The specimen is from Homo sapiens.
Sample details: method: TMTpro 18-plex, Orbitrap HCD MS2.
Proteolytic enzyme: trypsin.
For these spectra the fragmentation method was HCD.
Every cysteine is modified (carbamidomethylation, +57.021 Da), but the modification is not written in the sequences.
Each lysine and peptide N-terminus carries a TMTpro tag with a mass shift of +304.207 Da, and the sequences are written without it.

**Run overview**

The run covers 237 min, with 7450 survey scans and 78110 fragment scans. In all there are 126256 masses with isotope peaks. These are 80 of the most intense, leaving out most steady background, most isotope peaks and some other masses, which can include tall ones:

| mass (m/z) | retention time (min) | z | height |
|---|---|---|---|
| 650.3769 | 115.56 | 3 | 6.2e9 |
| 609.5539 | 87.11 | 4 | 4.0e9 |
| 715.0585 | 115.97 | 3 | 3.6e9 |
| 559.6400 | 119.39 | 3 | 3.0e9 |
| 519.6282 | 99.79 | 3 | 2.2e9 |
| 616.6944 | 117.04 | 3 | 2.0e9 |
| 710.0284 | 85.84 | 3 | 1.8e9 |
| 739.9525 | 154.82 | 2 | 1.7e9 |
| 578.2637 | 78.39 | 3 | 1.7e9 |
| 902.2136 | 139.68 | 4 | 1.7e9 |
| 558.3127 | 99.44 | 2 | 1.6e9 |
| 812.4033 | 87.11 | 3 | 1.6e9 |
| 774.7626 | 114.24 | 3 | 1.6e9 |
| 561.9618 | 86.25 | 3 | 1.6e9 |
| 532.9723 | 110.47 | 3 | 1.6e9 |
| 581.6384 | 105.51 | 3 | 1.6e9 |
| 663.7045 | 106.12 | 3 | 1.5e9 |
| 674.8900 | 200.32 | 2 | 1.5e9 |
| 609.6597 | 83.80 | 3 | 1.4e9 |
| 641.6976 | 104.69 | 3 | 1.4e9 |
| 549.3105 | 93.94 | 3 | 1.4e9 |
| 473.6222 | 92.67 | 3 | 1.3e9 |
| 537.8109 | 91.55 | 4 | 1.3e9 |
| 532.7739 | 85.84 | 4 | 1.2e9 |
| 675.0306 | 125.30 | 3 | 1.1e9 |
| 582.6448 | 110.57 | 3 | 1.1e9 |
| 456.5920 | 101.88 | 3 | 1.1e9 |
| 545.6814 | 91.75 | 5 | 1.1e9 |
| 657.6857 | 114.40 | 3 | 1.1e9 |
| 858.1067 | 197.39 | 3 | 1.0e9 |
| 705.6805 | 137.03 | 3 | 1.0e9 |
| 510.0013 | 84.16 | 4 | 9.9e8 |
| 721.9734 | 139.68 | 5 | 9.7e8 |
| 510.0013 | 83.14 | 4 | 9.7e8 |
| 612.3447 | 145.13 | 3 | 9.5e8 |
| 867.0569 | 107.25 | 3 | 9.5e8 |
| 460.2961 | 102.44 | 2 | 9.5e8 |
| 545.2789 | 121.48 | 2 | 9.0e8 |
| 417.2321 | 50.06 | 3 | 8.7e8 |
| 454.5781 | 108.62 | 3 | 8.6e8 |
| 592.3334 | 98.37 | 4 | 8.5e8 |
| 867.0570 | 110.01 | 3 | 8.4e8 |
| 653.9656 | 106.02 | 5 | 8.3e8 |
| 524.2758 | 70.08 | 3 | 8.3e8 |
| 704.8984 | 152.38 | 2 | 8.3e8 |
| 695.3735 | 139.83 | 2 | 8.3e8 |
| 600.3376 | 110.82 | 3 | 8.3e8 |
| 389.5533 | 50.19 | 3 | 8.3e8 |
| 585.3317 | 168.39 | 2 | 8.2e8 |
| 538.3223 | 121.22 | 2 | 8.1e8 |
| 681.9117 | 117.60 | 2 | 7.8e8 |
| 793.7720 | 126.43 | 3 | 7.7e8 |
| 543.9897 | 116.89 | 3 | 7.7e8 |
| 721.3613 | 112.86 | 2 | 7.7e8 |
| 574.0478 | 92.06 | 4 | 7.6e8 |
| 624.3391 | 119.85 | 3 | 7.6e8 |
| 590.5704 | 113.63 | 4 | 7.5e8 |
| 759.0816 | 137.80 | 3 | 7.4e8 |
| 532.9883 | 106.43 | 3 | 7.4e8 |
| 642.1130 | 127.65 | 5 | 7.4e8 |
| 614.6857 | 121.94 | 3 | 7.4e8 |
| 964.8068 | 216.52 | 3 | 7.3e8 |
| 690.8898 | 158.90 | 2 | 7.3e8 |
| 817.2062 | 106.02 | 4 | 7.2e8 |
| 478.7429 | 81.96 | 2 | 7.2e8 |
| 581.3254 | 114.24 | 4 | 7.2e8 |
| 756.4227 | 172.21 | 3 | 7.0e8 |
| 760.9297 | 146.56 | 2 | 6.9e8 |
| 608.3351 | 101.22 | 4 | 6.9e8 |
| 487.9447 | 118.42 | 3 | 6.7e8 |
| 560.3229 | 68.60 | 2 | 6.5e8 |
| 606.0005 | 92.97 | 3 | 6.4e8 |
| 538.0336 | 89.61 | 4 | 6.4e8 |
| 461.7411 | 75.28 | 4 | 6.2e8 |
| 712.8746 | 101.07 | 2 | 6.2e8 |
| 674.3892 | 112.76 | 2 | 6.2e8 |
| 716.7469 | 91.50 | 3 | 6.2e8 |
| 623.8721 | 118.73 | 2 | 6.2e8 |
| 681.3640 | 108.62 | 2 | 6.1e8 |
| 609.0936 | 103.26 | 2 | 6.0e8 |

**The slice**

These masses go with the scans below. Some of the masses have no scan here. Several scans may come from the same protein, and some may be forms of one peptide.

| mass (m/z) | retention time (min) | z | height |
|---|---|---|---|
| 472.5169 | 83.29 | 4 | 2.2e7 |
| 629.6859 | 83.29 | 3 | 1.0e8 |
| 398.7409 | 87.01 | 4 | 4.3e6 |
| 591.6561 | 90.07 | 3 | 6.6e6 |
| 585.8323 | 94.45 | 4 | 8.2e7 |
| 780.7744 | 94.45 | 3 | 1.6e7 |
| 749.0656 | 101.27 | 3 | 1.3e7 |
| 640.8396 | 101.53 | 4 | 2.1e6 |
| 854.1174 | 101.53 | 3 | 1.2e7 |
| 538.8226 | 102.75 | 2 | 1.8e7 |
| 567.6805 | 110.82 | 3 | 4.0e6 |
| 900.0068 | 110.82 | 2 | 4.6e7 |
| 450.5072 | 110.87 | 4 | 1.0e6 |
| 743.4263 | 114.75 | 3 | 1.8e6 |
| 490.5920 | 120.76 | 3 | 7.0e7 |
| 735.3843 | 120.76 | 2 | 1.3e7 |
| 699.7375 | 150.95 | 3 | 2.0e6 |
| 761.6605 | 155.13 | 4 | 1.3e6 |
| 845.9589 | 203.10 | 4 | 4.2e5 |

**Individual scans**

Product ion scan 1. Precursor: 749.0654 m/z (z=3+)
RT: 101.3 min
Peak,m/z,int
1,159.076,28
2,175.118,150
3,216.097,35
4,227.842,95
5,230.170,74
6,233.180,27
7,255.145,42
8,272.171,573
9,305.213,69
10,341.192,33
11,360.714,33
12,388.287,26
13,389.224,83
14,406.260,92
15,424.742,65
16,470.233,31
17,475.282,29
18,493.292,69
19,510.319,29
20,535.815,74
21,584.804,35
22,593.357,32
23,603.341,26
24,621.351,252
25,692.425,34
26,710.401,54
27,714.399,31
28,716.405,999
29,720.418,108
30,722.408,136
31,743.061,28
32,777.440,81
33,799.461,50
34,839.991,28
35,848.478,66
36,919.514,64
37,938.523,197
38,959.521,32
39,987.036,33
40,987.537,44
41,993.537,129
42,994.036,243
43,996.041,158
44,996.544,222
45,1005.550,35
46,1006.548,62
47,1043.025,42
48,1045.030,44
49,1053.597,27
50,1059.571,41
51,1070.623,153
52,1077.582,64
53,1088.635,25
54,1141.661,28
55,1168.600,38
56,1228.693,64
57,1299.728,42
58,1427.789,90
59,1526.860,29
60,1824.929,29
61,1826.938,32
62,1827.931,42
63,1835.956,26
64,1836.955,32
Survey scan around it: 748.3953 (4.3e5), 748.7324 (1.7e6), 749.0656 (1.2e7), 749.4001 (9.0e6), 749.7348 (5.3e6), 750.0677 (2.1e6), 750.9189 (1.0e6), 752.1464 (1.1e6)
What each peak is: 175.118 is y(1), 272.171 is y(2), 1168.600 is y(7), 584.804 is y(7) 2+, 406.260 is b(1), 493.292 is b(2), 621.351 is b(3), 720.418 is b(4), 777.440 is b(5), 848.478 is b(6), 919.514 is b(7), 1006.548 is b(8), 1077.582 is b(9), 255.145 is y(2)-NH3, 341.192 is y(3)-H3PO4, 470.233 is y(4)-H3PO4, 1070.623 is y(7)-H3PO4, 535.815 is y(7)-H3PO4 2+, 1141.661 is y(8)-H3PO4, 1228.693 is y(9)-H3PO4, 1299.728 is y(10)-H3PO4, 1427.789 is y(12)-H3PO4, 714.399 is y(12)-H3PO4 2+, 1526.860 is y(13)-H3PO4, 475.282 is b(2)-H2O, 603.341 is b(3)-H2O, 1059.571 is b(9)-H2O, 938.523 is b(14)-H3PO4 2+, 593.357 is a(3), 692.425 is a(4), 716.405 is precursor-H3PO4 3+, 743.061 is precursor-H2O 3+, 159.076 is internal AS, 216.097 is internal SQ, 305.213 is cleaved tag
Proposed peptide: TSQVGAASAPAKES(+79.97)PR, 99%

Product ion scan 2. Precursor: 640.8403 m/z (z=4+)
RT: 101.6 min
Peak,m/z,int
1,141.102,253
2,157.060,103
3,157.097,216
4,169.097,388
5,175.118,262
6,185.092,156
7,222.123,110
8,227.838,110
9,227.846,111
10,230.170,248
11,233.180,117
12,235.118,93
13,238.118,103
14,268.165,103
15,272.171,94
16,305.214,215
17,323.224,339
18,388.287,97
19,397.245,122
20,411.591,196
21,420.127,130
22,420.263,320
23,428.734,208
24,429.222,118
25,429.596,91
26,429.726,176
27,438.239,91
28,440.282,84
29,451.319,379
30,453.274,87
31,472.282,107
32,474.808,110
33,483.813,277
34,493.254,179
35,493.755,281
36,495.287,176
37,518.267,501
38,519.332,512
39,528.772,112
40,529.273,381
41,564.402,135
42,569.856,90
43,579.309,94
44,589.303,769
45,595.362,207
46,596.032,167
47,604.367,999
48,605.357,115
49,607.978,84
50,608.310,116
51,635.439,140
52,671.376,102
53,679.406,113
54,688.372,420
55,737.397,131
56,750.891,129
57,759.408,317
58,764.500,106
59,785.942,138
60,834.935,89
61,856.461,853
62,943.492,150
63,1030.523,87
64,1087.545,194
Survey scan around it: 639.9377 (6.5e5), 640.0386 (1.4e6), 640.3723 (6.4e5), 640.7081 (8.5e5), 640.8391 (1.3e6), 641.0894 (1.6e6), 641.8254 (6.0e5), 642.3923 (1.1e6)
What each peak is: 175.118 is y(1), 518.267 is y(5), 589.303 is y(6), 688.372 is y(7), 759.408 is y(8), 856.461 is y(9), 428.734 is y(9) 2+, 943.492 is y(10), 1030.523 is y(11), 1087.545 is y(12), 483.813 is b(4) 2+, 519.332 is b(5) 2+, 569.856 is b(6) 2+, 737.397 is b(9) 2+, 222.123 is y(4)-H2O 2+, 474.808 is b(4)-H2O 2+, 604.367 is b(7)-H3PO4 2+, 141.102 is internal PA-CO, 157.097 is internal SP-CO, 169.097 is internal PA, 185.092 is internal SP, 268.165 is internal PAV, 305.214 is cleaved tag
Proposed peptide: KAGTATS(+79.97)PAGSSPAVAGGTQR, 95%

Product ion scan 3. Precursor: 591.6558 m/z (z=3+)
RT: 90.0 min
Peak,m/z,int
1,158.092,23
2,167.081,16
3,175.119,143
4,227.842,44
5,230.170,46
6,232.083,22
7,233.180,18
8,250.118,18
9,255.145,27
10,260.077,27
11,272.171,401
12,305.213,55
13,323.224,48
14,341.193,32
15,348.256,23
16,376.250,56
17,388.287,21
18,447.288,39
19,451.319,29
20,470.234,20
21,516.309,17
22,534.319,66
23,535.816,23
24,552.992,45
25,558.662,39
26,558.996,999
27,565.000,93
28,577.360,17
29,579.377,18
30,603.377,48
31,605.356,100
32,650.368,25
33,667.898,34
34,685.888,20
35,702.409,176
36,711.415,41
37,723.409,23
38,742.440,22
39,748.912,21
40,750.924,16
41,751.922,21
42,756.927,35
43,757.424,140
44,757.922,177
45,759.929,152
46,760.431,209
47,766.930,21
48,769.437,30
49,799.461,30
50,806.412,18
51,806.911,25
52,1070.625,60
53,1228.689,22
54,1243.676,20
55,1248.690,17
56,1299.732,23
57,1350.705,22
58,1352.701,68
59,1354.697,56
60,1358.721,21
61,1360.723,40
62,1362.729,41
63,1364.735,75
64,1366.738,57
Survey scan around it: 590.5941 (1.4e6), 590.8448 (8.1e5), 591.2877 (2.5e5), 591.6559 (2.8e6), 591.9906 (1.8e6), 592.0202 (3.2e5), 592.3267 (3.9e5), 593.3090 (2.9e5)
Relative to scan 1, the neutral mass is about 472.23 Da lighter. Shared peaks include scan 1's y(1) and y(2). Shifted by that mass: scan 1's b(6) to 376.250 (b(1) here), b(7) to 447.288 (b(2) here), b(8) to 534.319 (b(3) here), b(9) to 605.356 (b(4) here).
What each peak is: 175.119 is y(1), 272.171 is y(2), 376.250 is b(1), 447.288 is b(2), 534.319 is b(3), 605.356 is b(4), 702.409 is b(5), 603.377 is b(7) 2+, 667.898 is b(8) 2+, 158.092 is y(1)-NH3, 255.145 is y(2)-NH3, 341.193 is y(3)-H3PO4, 470.234 is y(4)-H3PO4, 1070.625 is y(7)-H3PO4, 535.816 is y(7)-H3PO4 2+, 1228.689 is y(9)-H3PO4, 1299.732 is y(10)-H3PO4, 650.368 is y(10)-H3PO4 2+, 516.309 is b(3)-H2O, 348.256 is a(1), 577.360 is a(4), 558.996 is precursor-H3PO4 3+, 305.213 is cleaved tag
Proposed peptide: AASAPAKES(+79.97)PR, 99%

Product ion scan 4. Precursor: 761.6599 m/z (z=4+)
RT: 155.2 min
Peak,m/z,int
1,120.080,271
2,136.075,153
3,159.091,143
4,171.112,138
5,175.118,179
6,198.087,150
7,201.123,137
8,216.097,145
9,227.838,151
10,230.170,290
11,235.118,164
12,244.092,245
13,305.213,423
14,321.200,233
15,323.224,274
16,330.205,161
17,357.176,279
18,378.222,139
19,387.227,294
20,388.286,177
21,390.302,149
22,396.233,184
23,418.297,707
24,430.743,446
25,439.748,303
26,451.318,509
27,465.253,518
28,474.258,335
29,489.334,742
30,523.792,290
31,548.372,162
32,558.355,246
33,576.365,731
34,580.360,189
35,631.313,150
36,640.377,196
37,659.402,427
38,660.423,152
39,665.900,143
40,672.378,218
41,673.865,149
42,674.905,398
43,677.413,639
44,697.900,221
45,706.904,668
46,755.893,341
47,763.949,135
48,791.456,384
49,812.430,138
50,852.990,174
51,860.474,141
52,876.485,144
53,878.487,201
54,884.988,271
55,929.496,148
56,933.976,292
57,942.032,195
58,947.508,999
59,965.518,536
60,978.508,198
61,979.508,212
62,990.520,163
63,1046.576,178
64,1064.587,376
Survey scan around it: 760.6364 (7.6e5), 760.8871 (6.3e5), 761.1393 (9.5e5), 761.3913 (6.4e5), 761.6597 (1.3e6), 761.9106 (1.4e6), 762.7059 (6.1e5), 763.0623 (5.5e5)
What each peak is: 451.318 is y(1), 580.360 is y(2), 755.893 is y(7) 2+, 812.430 is y(8) 2+, 933.976 is y(11) 2+, 990.520 is y(12) 2+, 418.297 is b(1), 489.334 is b(2), 576.365 is b(3), 677.413 is b(4), 791.456 is b(5), 878.487 is b(6), 965.518 is b(7), 1064.587 is b(8), 706.904 is y(7)-H3PO4 2+, 884.988 is y(11)-H3PO4 2+, 558.355 is b(3)-H2O, 659.402 is b(4)-H2O, 860.474 is b(6)-H2O, 947.508 is b(7)-H2O, 1046.576 is b(8)-H2O, 390.302 is a(1), 548.372 is a(3), 171.112 is internal LG, 198.087 is internal TN-H2O, 216.097 is internal TN, 244.092 is internal GAD, 357.176 is internal LGAD, 305.213 is cleaved tag
Proposed peptide: LASTNSSVLGADLPS(+79.97)SM(+15.99)KEK, 50% or LASTNSSVLGADLPSS(+79.97)M(+15.99)KEK, 45%

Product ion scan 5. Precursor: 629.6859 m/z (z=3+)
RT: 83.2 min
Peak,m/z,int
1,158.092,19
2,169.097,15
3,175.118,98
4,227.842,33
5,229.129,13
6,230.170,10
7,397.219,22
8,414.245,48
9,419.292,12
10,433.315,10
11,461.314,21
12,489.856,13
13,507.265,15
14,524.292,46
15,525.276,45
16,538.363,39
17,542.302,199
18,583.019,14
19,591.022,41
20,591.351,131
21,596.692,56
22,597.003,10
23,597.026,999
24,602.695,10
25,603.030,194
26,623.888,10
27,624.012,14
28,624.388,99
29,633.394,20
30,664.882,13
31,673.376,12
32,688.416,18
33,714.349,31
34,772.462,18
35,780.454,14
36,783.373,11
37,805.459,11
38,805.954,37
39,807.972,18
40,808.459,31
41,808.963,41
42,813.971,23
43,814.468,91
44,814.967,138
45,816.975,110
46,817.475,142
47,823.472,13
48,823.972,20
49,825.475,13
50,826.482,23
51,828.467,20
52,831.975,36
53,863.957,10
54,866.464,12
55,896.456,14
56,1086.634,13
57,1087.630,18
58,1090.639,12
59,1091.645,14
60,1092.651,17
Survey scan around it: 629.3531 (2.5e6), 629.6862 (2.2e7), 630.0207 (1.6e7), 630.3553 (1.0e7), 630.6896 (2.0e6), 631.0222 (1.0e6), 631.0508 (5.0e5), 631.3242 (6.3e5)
What each peak is: 175.118 is y(1), 414.245 is y(4), 542.302 is y(5), 714.349 is y(7), 461.314 is b(1), 673.376 is b(6) 2+, 158.092 is y(1)-NH3, 229.129 is y(2)-NH3, 397.219 is y(4)-NH3, 525.276 is y(5)-NH3, 783.373 is y(8)-H3PO4, 896.456 is y(9)-H3PO4, 664.882 is y(10)-H3PO4 2+, 538.363 is b(4)-H3PO4 2+, 624.388 is b(6)-H3PO4 2+, 688.416 is b(7)-H3PO4 2+, 772.462 is b(9)-H3PO4 2+, 807.972 is b(10)-H3PO4 2+, 433.315 is a(1), 597.026 is precursor-H3PO4 3+, 624.012 is precursor-NH3 3+, 169.097 is internal PA
Proposed peptide: RKLS(+79.97)GDQPAAR, 99%

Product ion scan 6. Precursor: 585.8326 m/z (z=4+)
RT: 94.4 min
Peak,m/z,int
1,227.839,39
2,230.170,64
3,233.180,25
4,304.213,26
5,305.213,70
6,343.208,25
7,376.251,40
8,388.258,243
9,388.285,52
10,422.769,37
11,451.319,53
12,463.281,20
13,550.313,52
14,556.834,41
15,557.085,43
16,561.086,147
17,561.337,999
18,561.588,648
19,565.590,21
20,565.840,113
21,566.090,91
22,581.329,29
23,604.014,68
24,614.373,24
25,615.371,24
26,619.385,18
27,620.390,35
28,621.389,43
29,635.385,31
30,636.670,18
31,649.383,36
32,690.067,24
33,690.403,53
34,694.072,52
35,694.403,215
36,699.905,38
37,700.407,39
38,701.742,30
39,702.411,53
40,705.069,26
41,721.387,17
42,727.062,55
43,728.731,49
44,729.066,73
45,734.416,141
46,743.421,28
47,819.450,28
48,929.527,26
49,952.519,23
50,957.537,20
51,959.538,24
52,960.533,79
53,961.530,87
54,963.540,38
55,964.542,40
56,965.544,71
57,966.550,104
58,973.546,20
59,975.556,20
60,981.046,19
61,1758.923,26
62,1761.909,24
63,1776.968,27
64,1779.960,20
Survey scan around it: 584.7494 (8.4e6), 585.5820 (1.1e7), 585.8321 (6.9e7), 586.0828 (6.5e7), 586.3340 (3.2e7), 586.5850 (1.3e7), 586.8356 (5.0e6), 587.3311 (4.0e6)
What each peak is: 451.319 is y(1), 304.213 is y(2) 2+, 388.258 is y(4) 2+, 376.251 is b(1), 463.281 is b(2), 550.313 is b(3), 649.383 is b(4), 635.385 is b(7) 2+, 699.905 is b(8) 2+, 422.769 is y(5)-H3PO4 2+, 743.421 is y(7)-H2O 2+, 819.450 is b(6)-H2O, 734.416 is b(9)-H3PO4 2+, 621.389 is a(4), 561.337 is precursor-H3PO4 4+, 581.329 is precursor-H2O 4+, 305.213 is cleaved tag, 561.588 is precursor-H3PO4 4+ isotope, 700.407 is b(8) 2+ isotope
Proposed peptide: ASSVSTKES(+79.97)PARK, 99%

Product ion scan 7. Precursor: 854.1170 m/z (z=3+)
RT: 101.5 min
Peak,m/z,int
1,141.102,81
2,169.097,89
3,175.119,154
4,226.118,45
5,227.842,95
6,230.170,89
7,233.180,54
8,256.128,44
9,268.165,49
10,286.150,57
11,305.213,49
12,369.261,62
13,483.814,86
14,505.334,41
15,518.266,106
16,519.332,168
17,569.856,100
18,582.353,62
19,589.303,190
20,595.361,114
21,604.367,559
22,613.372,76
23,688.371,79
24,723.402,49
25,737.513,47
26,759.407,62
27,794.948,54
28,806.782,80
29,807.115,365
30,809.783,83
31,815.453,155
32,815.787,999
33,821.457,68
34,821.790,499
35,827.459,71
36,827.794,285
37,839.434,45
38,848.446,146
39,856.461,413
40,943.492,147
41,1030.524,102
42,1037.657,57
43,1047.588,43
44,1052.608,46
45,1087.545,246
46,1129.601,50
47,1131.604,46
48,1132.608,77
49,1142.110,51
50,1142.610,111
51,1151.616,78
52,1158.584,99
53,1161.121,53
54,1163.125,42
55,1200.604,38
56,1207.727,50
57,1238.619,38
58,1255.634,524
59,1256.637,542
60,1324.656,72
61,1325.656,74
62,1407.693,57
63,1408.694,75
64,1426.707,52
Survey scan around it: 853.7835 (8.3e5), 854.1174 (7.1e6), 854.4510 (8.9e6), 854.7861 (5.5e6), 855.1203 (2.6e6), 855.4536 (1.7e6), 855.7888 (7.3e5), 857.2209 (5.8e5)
Same neutral mass as scan 2, in a different charge state and at about the same time. Recurring here: scan 2's y(5), y(6), y(7), y(8), y(9), y(10), y(11) and y(12).
What each peak is: 175.119 is y(1), 518.266 is y(5), 589.303 is y(6), 688.371 is y(7), 759.407 is y(8), 856.461 is y(9), 943.492 is y(10), 1030.524 is y(11), 1087.545 is y(12), 1158.584 is y(13), 1255.634 is y(14), 737.513 is b(1), 369.261 is b(1) 2+, 483.814 is b(4) 2+, 1037.657 is b(5), 519.332 is b(5) 2+, 569.856 is b(6) 2+, 286.150 is y(2)-NH3, 839.434 is y(9)-NH3, 1238.619 is y(14)-NH3, 1324.656 is y(15)-H3PO4, 1207.727 is b(7)-H3PO4, 604.367 is b(7)-H3PO4 2+, 821.457 is precursor-H3PO4 3+, 848.446 is precursor-NH3 3+, 141.102 is internal PA-CO, 169.097 is internal PA, 226.118 is internal PAG, 256.128 is internal SPA, 268.165 is internal PAV, 305.213 is cleaved tag, 1256.637 is y(14) isotope, 1325.656 is y(15)-H3PO4 isotope
Proposed peptide: KAGTATS(+79.97)PAGSSPAVAGGTQR, 99%

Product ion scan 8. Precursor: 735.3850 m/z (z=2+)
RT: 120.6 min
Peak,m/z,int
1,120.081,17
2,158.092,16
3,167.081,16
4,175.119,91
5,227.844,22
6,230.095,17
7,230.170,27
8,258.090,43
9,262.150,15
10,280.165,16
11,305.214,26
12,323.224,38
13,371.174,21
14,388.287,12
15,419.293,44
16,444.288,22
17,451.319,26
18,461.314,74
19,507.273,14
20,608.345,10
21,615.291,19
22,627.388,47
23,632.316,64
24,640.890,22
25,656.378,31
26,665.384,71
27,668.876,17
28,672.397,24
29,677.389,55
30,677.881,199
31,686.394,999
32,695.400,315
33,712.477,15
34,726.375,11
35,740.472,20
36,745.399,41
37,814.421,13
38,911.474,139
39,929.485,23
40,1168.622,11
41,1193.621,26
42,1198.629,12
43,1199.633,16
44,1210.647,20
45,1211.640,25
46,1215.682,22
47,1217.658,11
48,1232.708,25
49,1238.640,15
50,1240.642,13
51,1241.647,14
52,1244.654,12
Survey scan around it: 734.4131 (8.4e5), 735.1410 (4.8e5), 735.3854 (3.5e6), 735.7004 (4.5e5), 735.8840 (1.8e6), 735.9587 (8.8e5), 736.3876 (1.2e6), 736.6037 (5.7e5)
What each peak is: 175.119 is y(1), 262.150 is y(2), 632.316 is y(5), 745.399 is y(6), 461.314 is b(1), 158.092 is y(1)-NH3, 615.291 is y(5)-NH3, 814.421 is y(7)-H3PO4, 911.474 is y(8)-H3PO4, 627.388 is b(3)-H3PO4, 740.472 is b(4)-H3PO4, 686.394 is precursor-H3PO4 2+, 726.375 is precursor-H2O 2+, 230.095 is internal PC-CO, 258.090 is internal PC, 371.174 is internal LPC, 305.214 is cleaved tag
Proposed peptide: RPS(+79.97)LPCISR, 99%

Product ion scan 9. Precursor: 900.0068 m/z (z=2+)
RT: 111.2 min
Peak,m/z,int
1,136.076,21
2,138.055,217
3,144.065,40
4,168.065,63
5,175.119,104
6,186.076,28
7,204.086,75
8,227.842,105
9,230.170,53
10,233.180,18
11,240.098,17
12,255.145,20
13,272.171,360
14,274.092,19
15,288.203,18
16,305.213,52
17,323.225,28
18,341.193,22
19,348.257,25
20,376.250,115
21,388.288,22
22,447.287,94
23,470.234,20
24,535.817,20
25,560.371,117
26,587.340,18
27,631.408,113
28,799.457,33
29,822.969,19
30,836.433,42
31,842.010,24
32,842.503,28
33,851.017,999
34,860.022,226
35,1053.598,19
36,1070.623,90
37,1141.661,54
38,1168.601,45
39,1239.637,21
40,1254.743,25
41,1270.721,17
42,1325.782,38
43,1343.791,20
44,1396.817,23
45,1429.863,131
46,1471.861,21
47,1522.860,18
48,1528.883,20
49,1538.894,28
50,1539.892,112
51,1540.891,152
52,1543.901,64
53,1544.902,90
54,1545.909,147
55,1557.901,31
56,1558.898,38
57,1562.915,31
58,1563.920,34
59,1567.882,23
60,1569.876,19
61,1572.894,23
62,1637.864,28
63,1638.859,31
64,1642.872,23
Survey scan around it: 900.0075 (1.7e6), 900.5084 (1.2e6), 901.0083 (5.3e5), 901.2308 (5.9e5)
What each peak is: 175.119 is y(1), 272.171 is y(2), 1168.601 is y(7), 1239.637 is y(8), 376.250 is b(1), 447.287 is b(2), 560.371 is b(3), 631.408 is b(4), 255.145 is y(2)-NH3, 341.193 is y(3)-H3PO4, 470.234 is y(4)-H3PO4, 1070.623 is y(7)-H3PO4, 535.817 is y(7)-H3PO4 2+, 1141.661 is y(8)-H3PO4, 1254.743 is y(9)-H3PO4, 1325.782 is y(10)-H3PO4, 1429.863 is b(9)-H3PO4, 348.257 is a(1), 851.017 is precursor-H3PO4 2+, 305.213 is cleaved tag
Proposed peptide: AALAPAKES(+79.97)PR, 99%

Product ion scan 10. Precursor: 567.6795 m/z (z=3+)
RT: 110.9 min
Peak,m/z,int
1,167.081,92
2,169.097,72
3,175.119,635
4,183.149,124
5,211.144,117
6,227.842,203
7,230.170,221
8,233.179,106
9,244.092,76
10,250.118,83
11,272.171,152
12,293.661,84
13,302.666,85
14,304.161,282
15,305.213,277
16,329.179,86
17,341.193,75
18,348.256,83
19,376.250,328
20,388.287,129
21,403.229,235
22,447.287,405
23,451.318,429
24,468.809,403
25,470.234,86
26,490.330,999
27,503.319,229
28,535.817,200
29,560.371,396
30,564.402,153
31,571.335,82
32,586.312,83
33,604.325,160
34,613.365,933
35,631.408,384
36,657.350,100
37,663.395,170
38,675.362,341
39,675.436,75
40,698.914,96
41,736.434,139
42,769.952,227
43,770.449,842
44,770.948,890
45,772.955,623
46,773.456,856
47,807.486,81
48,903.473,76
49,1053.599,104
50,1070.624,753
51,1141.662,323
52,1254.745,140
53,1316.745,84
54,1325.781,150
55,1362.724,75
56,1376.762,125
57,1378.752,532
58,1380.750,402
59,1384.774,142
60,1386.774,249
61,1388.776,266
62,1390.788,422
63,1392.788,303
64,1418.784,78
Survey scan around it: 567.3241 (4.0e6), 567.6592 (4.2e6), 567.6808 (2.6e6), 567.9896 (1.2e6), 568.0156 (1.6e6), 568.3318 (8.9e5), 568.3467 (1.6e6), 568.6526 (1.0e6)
Relative to scan 9, the neutral mass is about 97.98 Da lighter. Recurring here: that scan's b(1), b(2), b(3), b(4), y(1) and y(2). Shifted by that mass: scan 9's y(7) to 1070.624, y(8) to 1141.662.
What each peak is: 175.119 is y(1), 272.171 is y(2), 341.193 is y(3), 470.234 is y(4), 1070.624 is y(7), 535.817 is y(7) 2+, 1141.662 is y(8), 571.335 is y(8) 2+, 1254.745 is y(9), 1325.781 is y(10), 663.395 is y(10) 2+, 376.250 is b(1), 447.287 is b(2), 560.371 is b(3), 631.408 is b(4), 1053.599 is y(7)-NH3, 348.256 is a(1), 305.213 is cleaved tag
Proposed peptide: AALAPAKES(-18.01)PR, 80% or AALAPAKE(-18.01)SPR, 10%

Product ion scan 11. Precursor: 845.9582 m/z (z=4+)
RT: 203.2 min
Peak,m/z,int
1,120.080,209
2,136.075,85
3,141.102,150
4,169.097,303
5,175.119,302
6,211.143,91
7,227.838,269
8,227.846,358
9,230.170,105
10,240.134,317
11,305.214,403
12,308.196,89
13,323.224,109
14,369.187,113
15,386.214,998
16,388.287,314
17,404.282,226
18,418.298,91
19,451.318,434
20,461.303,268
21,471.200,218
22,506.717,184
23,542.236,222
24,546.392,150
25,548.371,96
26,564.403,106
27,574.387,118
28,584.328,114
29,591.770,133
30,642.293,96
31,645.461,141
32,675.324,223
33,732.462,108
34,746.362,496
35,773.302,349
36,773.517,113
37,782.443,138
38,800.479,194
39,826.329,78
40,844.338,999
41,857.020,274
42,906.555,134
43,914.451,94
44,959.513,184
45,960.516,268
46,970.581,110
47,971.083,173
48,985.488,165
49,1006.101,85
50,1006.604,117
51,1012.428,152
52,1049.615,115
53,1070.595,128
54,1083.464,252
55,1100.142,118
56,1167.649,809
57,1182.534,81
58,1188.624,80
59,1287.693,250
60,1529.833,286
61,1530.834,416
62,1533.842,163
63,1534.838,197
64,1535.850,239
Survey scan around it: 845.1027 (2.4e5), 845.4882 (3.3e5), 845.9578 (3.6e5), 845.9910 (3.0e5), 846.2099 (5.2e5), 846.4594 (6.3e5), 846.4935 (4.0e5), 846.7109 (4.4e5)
What each peak is: 175.119 is y(1), 386.214 is y(3), 1070.595 is y(9), 1167.649 is y(10), 584.328 is y(10) 2+, 800.479 is y(11) 2+, 857.020 is y(12) 2+, 906.555 is y(13) 2+, 970.581 is y(14) 2+, 1006.101 is y(15) 2+, 1049.615 is y(16) 2+, 1100.142 is y(17) 2+, 773.302 is b(4), 844.338 is b(5), 1012.428 is b(7), 1083.464 is b(8), 1182.534 is b(9), 369.187 is y(3)-NH3, 675.324 is b(4)-H3PO4, 746.362 is b(5)-H3PO4, 826.329 is b(5)-H2O, 914.451 is b(7)-H3PO4, 985.488 is b(8)-H3PO4, 141.102 is internal AP-CO, 169.097 is internal AP, 211.143 is internal PL, 240.134 is internal APA, 308.196 is internal PPL, 546.392 is internal IK, 645.461 is internal VIK, 773.517 is internal QVIK, 120.080 is imm F, 305.214 is cleaved tag, 971.083 is y(14) 2+ isotope, 1006.604 is y(15) 2+ isotope
Proposed peptide: S(+79.97)DGEAPAAVTSAQVIKPPLIFVDPNR, 99%

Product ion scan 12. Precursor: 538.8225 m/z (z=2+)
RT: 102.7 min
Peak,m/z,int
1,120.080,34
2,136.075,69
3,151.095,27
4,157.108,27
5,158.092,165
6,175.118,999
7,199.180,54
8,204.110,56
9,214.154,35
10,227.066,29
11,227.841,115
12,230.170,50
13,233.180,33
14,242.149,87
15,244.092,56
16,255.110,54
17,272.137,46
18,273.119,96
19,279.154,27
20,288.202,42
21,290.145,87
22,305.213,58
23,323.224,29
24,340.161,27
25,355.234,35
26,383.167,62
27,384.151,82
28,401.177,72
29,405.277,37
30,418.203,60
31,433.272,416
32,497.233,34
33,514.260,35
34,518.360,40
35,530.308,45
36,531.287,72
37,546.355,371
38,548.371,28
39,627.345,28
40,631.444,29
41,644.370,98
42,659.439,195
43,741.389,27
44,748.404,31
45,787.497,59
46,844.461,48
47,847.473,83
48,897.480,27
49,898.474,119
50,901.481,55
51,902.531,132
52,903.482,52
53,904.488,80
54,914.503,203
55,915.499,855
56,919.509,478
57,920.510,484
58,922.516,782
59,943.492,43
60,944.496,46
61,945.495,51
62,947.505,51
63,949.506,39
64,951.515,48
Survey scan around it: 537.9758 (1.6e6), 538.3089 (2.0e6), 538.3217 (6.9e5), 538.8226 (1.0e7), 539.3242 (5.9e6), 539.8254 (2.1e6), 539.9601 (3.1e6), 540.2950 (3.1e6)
What each peak is: 175.118 is y(1), 290.145 is y(2), 418.203 is y(4), 531.287 is y(5), 644.370 is y(6), 433.272 is b(2), 546.355 is b(3), 659.439 is b(4), 787.497 is b(6), 902.531 is b(7), 157.108 is y(1)-H2O, 158.092 is y(1)-NH3, 272.137 is y(2)-H2O, 273.119 is y(2)-NH3, 401.177 is y(4)-NH3, 514.260 is y(5)-NH3, 627.345 is y(6)-NH3, 405.277 is a(2), 518.360 is a(3), 631.444 is a(4), 530.308 is precursor-NH3 2+, 242.149 is internal LAG, 244.092 is internal AGD, 355.234 is internal GLLA, 305.213 is cleaved tag
Proposed peptide: AGLLAGDR, 65%

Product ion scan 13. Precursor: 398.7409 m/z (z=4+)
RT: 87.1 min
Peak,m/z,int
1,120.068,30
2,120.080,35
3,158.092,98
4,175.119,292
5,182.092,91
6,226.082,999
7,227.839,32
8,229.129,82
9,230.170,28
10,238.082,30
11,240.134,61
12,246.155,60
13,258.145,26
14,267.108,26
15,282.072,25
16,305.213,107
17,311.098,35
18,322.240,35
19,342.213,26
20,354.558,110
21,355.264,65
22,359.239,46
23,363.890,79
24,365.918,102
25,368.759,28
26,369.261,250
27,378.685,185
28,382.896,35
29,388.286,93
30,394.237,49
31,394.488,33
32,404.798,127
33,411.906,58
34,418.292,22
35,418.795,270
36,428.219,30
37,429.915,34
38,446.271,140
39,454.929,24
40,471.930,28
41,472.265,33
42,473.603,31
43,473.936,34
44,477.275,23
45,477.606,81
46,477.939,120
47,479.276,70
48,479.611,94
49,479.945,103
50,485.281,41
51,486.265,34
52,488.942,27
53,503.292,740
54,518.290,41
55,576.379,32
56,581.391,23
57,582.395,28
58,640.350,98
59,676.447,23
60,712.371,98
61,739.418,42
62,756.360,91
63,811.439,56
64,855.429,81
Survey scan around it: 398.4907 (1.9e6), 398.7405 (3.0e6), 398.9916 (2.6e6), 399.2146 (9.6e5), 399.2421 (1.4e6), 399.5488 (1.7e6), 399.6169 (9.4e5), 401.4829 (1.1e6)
What each peak is: 175.119 is y(1), 246.155 is y(2), 359.239 is y(3), 378.685 is y(6) 2+, 855.429 is y(7), 428.219 is y(7) 2+, 369.261 is b(1) 2+, 418.795 is b(2) 2+, 158.092 is y(1)-NH3, 229.129 is y(2)-NH3, 342.213 is y(3)-NH3, 394.237 is precursor-H2O 4+, 394.488 is precursor-NH3 4+, 305.213 is cleaved tag
Proposed peptide: KVSYM(+15.99)LAR, 40%

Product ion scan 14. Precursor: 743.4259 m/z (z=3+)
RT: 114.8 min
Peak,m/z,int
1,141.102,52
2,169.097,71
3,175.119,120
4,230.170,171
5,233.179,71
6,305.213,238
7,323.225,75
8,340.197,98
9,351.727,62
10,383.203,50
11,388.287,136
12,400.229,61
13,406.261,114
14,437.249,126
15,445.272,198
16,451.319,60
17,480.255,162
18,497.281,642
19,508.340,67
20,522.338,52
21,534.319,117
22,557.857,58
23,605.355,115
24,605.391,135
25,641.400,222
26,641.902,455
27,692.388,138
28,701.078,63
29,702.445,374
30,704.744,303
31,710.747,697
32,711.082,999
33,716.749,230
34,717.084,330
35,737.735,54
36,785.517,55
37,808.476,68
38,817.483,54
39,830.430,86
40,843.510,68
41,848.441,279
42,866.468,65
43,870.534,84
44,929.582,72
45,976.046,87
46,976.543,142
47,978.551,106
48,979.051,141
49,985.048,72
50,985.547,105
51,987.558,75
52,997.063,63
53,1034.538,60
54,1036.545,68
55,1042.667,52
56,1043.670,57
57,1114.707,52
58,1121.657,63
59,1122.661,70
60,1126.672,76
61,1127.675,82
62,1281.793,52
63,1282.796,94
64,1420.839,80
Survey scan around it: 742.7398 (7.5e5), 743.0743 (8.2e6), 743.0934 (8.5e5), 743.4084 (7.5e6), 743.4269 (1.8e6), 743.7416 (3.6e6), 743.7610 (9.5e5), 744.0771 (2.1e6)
What each peak is: 451.319 is y(1), 508.340 is y(2), 605.391 is y(3), 702.445 is y(4), 351.727 is y(4) 2+, 870.534 is y(6), 843.510 is y(12) 2+, 445.272 is b(2)-H3PO4, 305.213 is cleaved tag
Proposed peptide: GT(+79.97)PGKGATPAPPGK, 80% or GTPGKGAT(+79.97)PAPPGK, 10%

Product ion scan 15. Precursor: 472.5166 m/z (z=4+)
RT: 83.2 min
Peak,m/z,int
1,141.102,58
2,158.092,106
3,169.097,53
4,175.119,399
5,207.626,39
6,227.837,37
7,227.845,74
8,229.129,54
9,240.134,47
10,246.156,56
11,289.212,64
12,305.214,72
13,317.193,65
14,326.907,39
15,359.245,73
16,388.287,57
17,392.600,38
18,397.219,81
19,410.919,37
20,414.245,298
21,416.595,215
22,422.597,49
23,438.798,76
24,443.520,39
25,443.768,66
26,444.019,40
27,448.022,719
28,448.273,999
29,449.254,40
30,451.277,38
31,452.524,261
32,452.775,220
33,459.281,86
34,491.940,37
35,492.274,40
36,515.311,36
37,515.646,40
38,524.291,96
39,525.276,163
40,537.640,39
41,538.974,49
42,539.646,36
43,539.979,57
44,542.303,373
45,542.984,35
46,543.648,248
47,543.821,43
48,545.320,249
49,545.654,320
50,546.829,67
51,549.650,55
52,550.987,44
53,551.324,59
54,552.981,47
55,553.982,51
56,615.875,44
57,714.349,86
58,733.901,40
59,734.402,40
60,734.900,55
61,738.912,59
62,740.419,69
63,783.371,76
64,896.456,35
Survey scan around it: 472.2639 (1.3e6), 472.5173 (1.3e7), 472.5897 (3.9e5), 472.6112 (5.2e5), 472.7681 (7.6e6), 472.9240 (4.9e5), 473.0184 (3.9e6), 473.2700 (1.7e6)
Same neutral mass as scan 5, at another charge and at about the same time. The peaks in common include that scan's y(1), y(4), y(5) and y(7).
What each peak is: 175.119 is y(1), 246.156 is y(2), 317.193 is y(3), 414.245 is y(4), 207.626 is y(4) 2+, 542.303 is y(5), 714.349 is y(7), 449.254 is b(6) 3+, 491.940 is b(7) 3+, 524.291 is b(8) 3+, 158.092 is y(1)-NH3, 229.129 is y(2)-NH3, 397.219 is y(4)-NH3, 525.276 is y(5)-NH3, 783.371 is y(8)-H3PO4, 896.456 is y(9)-H3PO4, 438.798 is b(2)-NH3 2+, 448.022 is precursor-H3PO4 4+, 240.134 is internal PAA, 305.214 is cleaved tag, 448.273 is precursor-H3PO4 4+ isotope, 492.274 is b(7) 3+ isotope
Proposed peptide: RKLS(+79.97)GDQPAAR, 99%

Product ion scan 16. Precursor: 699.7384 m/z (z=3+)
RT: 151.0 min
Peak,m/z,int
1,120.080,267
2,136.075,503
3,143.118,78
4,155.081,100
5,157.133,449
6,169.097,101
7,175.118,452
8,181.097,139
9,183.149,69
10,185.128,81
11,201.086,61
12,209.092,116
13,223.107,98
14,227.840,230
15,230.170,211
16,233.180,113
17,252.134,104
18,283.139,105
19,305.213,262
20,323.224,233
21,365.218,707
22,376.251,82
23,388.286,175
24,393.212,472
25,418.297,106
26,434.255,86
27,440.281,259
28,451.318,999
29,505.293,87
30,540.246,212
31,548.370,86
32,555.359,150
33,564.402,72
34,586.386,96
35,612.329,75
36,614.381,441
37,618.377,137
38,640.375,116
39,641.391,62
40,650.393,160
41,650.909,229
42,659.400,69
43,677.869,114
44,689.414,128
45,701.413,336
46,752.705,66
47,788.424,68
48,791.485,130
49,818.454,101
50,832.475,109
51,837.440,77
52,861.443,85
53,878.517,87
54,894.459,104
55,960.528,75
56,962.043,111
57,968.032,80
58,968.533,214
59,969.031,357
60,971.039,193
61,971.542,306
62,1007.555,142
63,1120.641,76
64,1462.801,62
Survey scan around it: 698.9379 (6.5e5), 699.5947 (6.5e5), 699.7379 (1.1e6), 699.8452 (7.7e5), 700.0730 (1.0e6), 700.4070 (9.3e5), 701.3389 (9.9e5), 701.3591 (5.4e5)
What each peak is: 175.118 is y(1), 555.359 is y(5), 640.375 is y(12) 2+, 832.475 is y(16) 2+, 434.255 is b(1), 505.293 is b(2), 618.377 is b(3), 689.414 is b(4), 818.454 is b(5), 960.528 is b(7), 962.043 is b(16) 2+, 791.485 is y(7)-NH3, 878.517 is y(8)-NH3, 1007.555 is y(9)-NH3, 1120.641 is y(10)-NH3, 1462.801 is y(14)-NH3, 305.213 is cleaved tag
Proposed peptide: EALAEAALESPRPALVR, 99%

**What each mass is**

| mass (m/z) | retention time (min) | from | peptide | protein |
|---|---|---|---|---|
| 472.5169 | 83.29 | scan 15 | RKLS(+79.97)GDQPAAR | TCOF1 |
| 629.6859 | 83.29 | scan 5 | RKLS(+79.97)GDQPAAR | TCOF1 |
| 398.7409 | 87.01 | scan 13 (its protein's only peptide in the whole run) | KVSYM(+15.99)LAR (only a guess) | CCDC125, if the peptide is right (rests on one peptide) |
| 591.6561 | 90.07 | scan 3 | AASAPAKES(+79.97)PR | TCOF1 |
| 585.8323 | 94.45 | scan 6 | ASSVSTKES(+79.97)PARK | TCOF1 |
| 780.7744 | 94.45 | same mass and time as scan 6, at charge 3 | ASSVSTKES(+79.97)PARK | TCOF1 |
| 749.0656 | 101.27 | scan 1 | TSQVGAASAPAKES(+79.97)PR | TCOF1 |
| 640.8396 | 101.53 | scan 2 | KAGTATS(+79.97)PAGSSPAVAGGTQR | TCOF1 |
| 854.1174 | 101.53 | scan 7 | KAGTATS(+79.97)PAGSSPAVAGGTQR | TCOF1 |
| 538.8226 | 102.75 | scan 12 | AGLLAGDR (uncertain) | NHERF1, if the peptide is right |
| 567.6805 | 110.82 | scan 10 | AALAPAKES(-18.01)PR (site uncertain) | TCOF1 |
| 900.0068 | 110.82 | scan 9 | AALAPAKES(+79.97)PR | TCOF1 |
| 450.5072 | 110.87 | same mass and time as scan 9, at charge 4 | AALAPAKES(+79.97)PR | TCOF1 |
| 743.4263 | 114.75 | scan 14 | GT(+79.97)PGKGATPAPPGK (site uncertain) | TCOF1 |
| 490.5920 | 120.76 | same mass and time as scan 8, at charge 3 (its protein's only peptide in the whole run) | RPS(+79.97)LPCISR | PDE3B (rests on one peptide) |
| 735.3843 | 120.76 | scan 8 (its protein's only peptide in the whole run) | RPS(+79.97)LPCISR | PDE3B (rests on one peptide) |
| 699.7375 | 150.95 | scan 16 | EALAEAALESPRPALVR | NHERF1 |
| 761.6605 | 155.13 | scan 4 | LASTNSSVLGADLPS(+79.97)SM(+15.99)KEK (site uncertain) | TCOF1 |
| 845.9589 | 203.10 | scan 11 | S(+79.97)DGEAPAAVTSAQVIKPPLIFVDPNR | TCOF1 |

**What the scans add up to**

- Scans 1, 2, 3, 4, 5, 6, 7, 9, 10, 11, 14 and 15: 9 peptides of Treacle protein (TCOF1, Q13428). These scans cover residues 105-124, 225-237, 309-322, 368-383, 668-688, 898-908, 941-966 and 1347-1357 of its 1488 residues.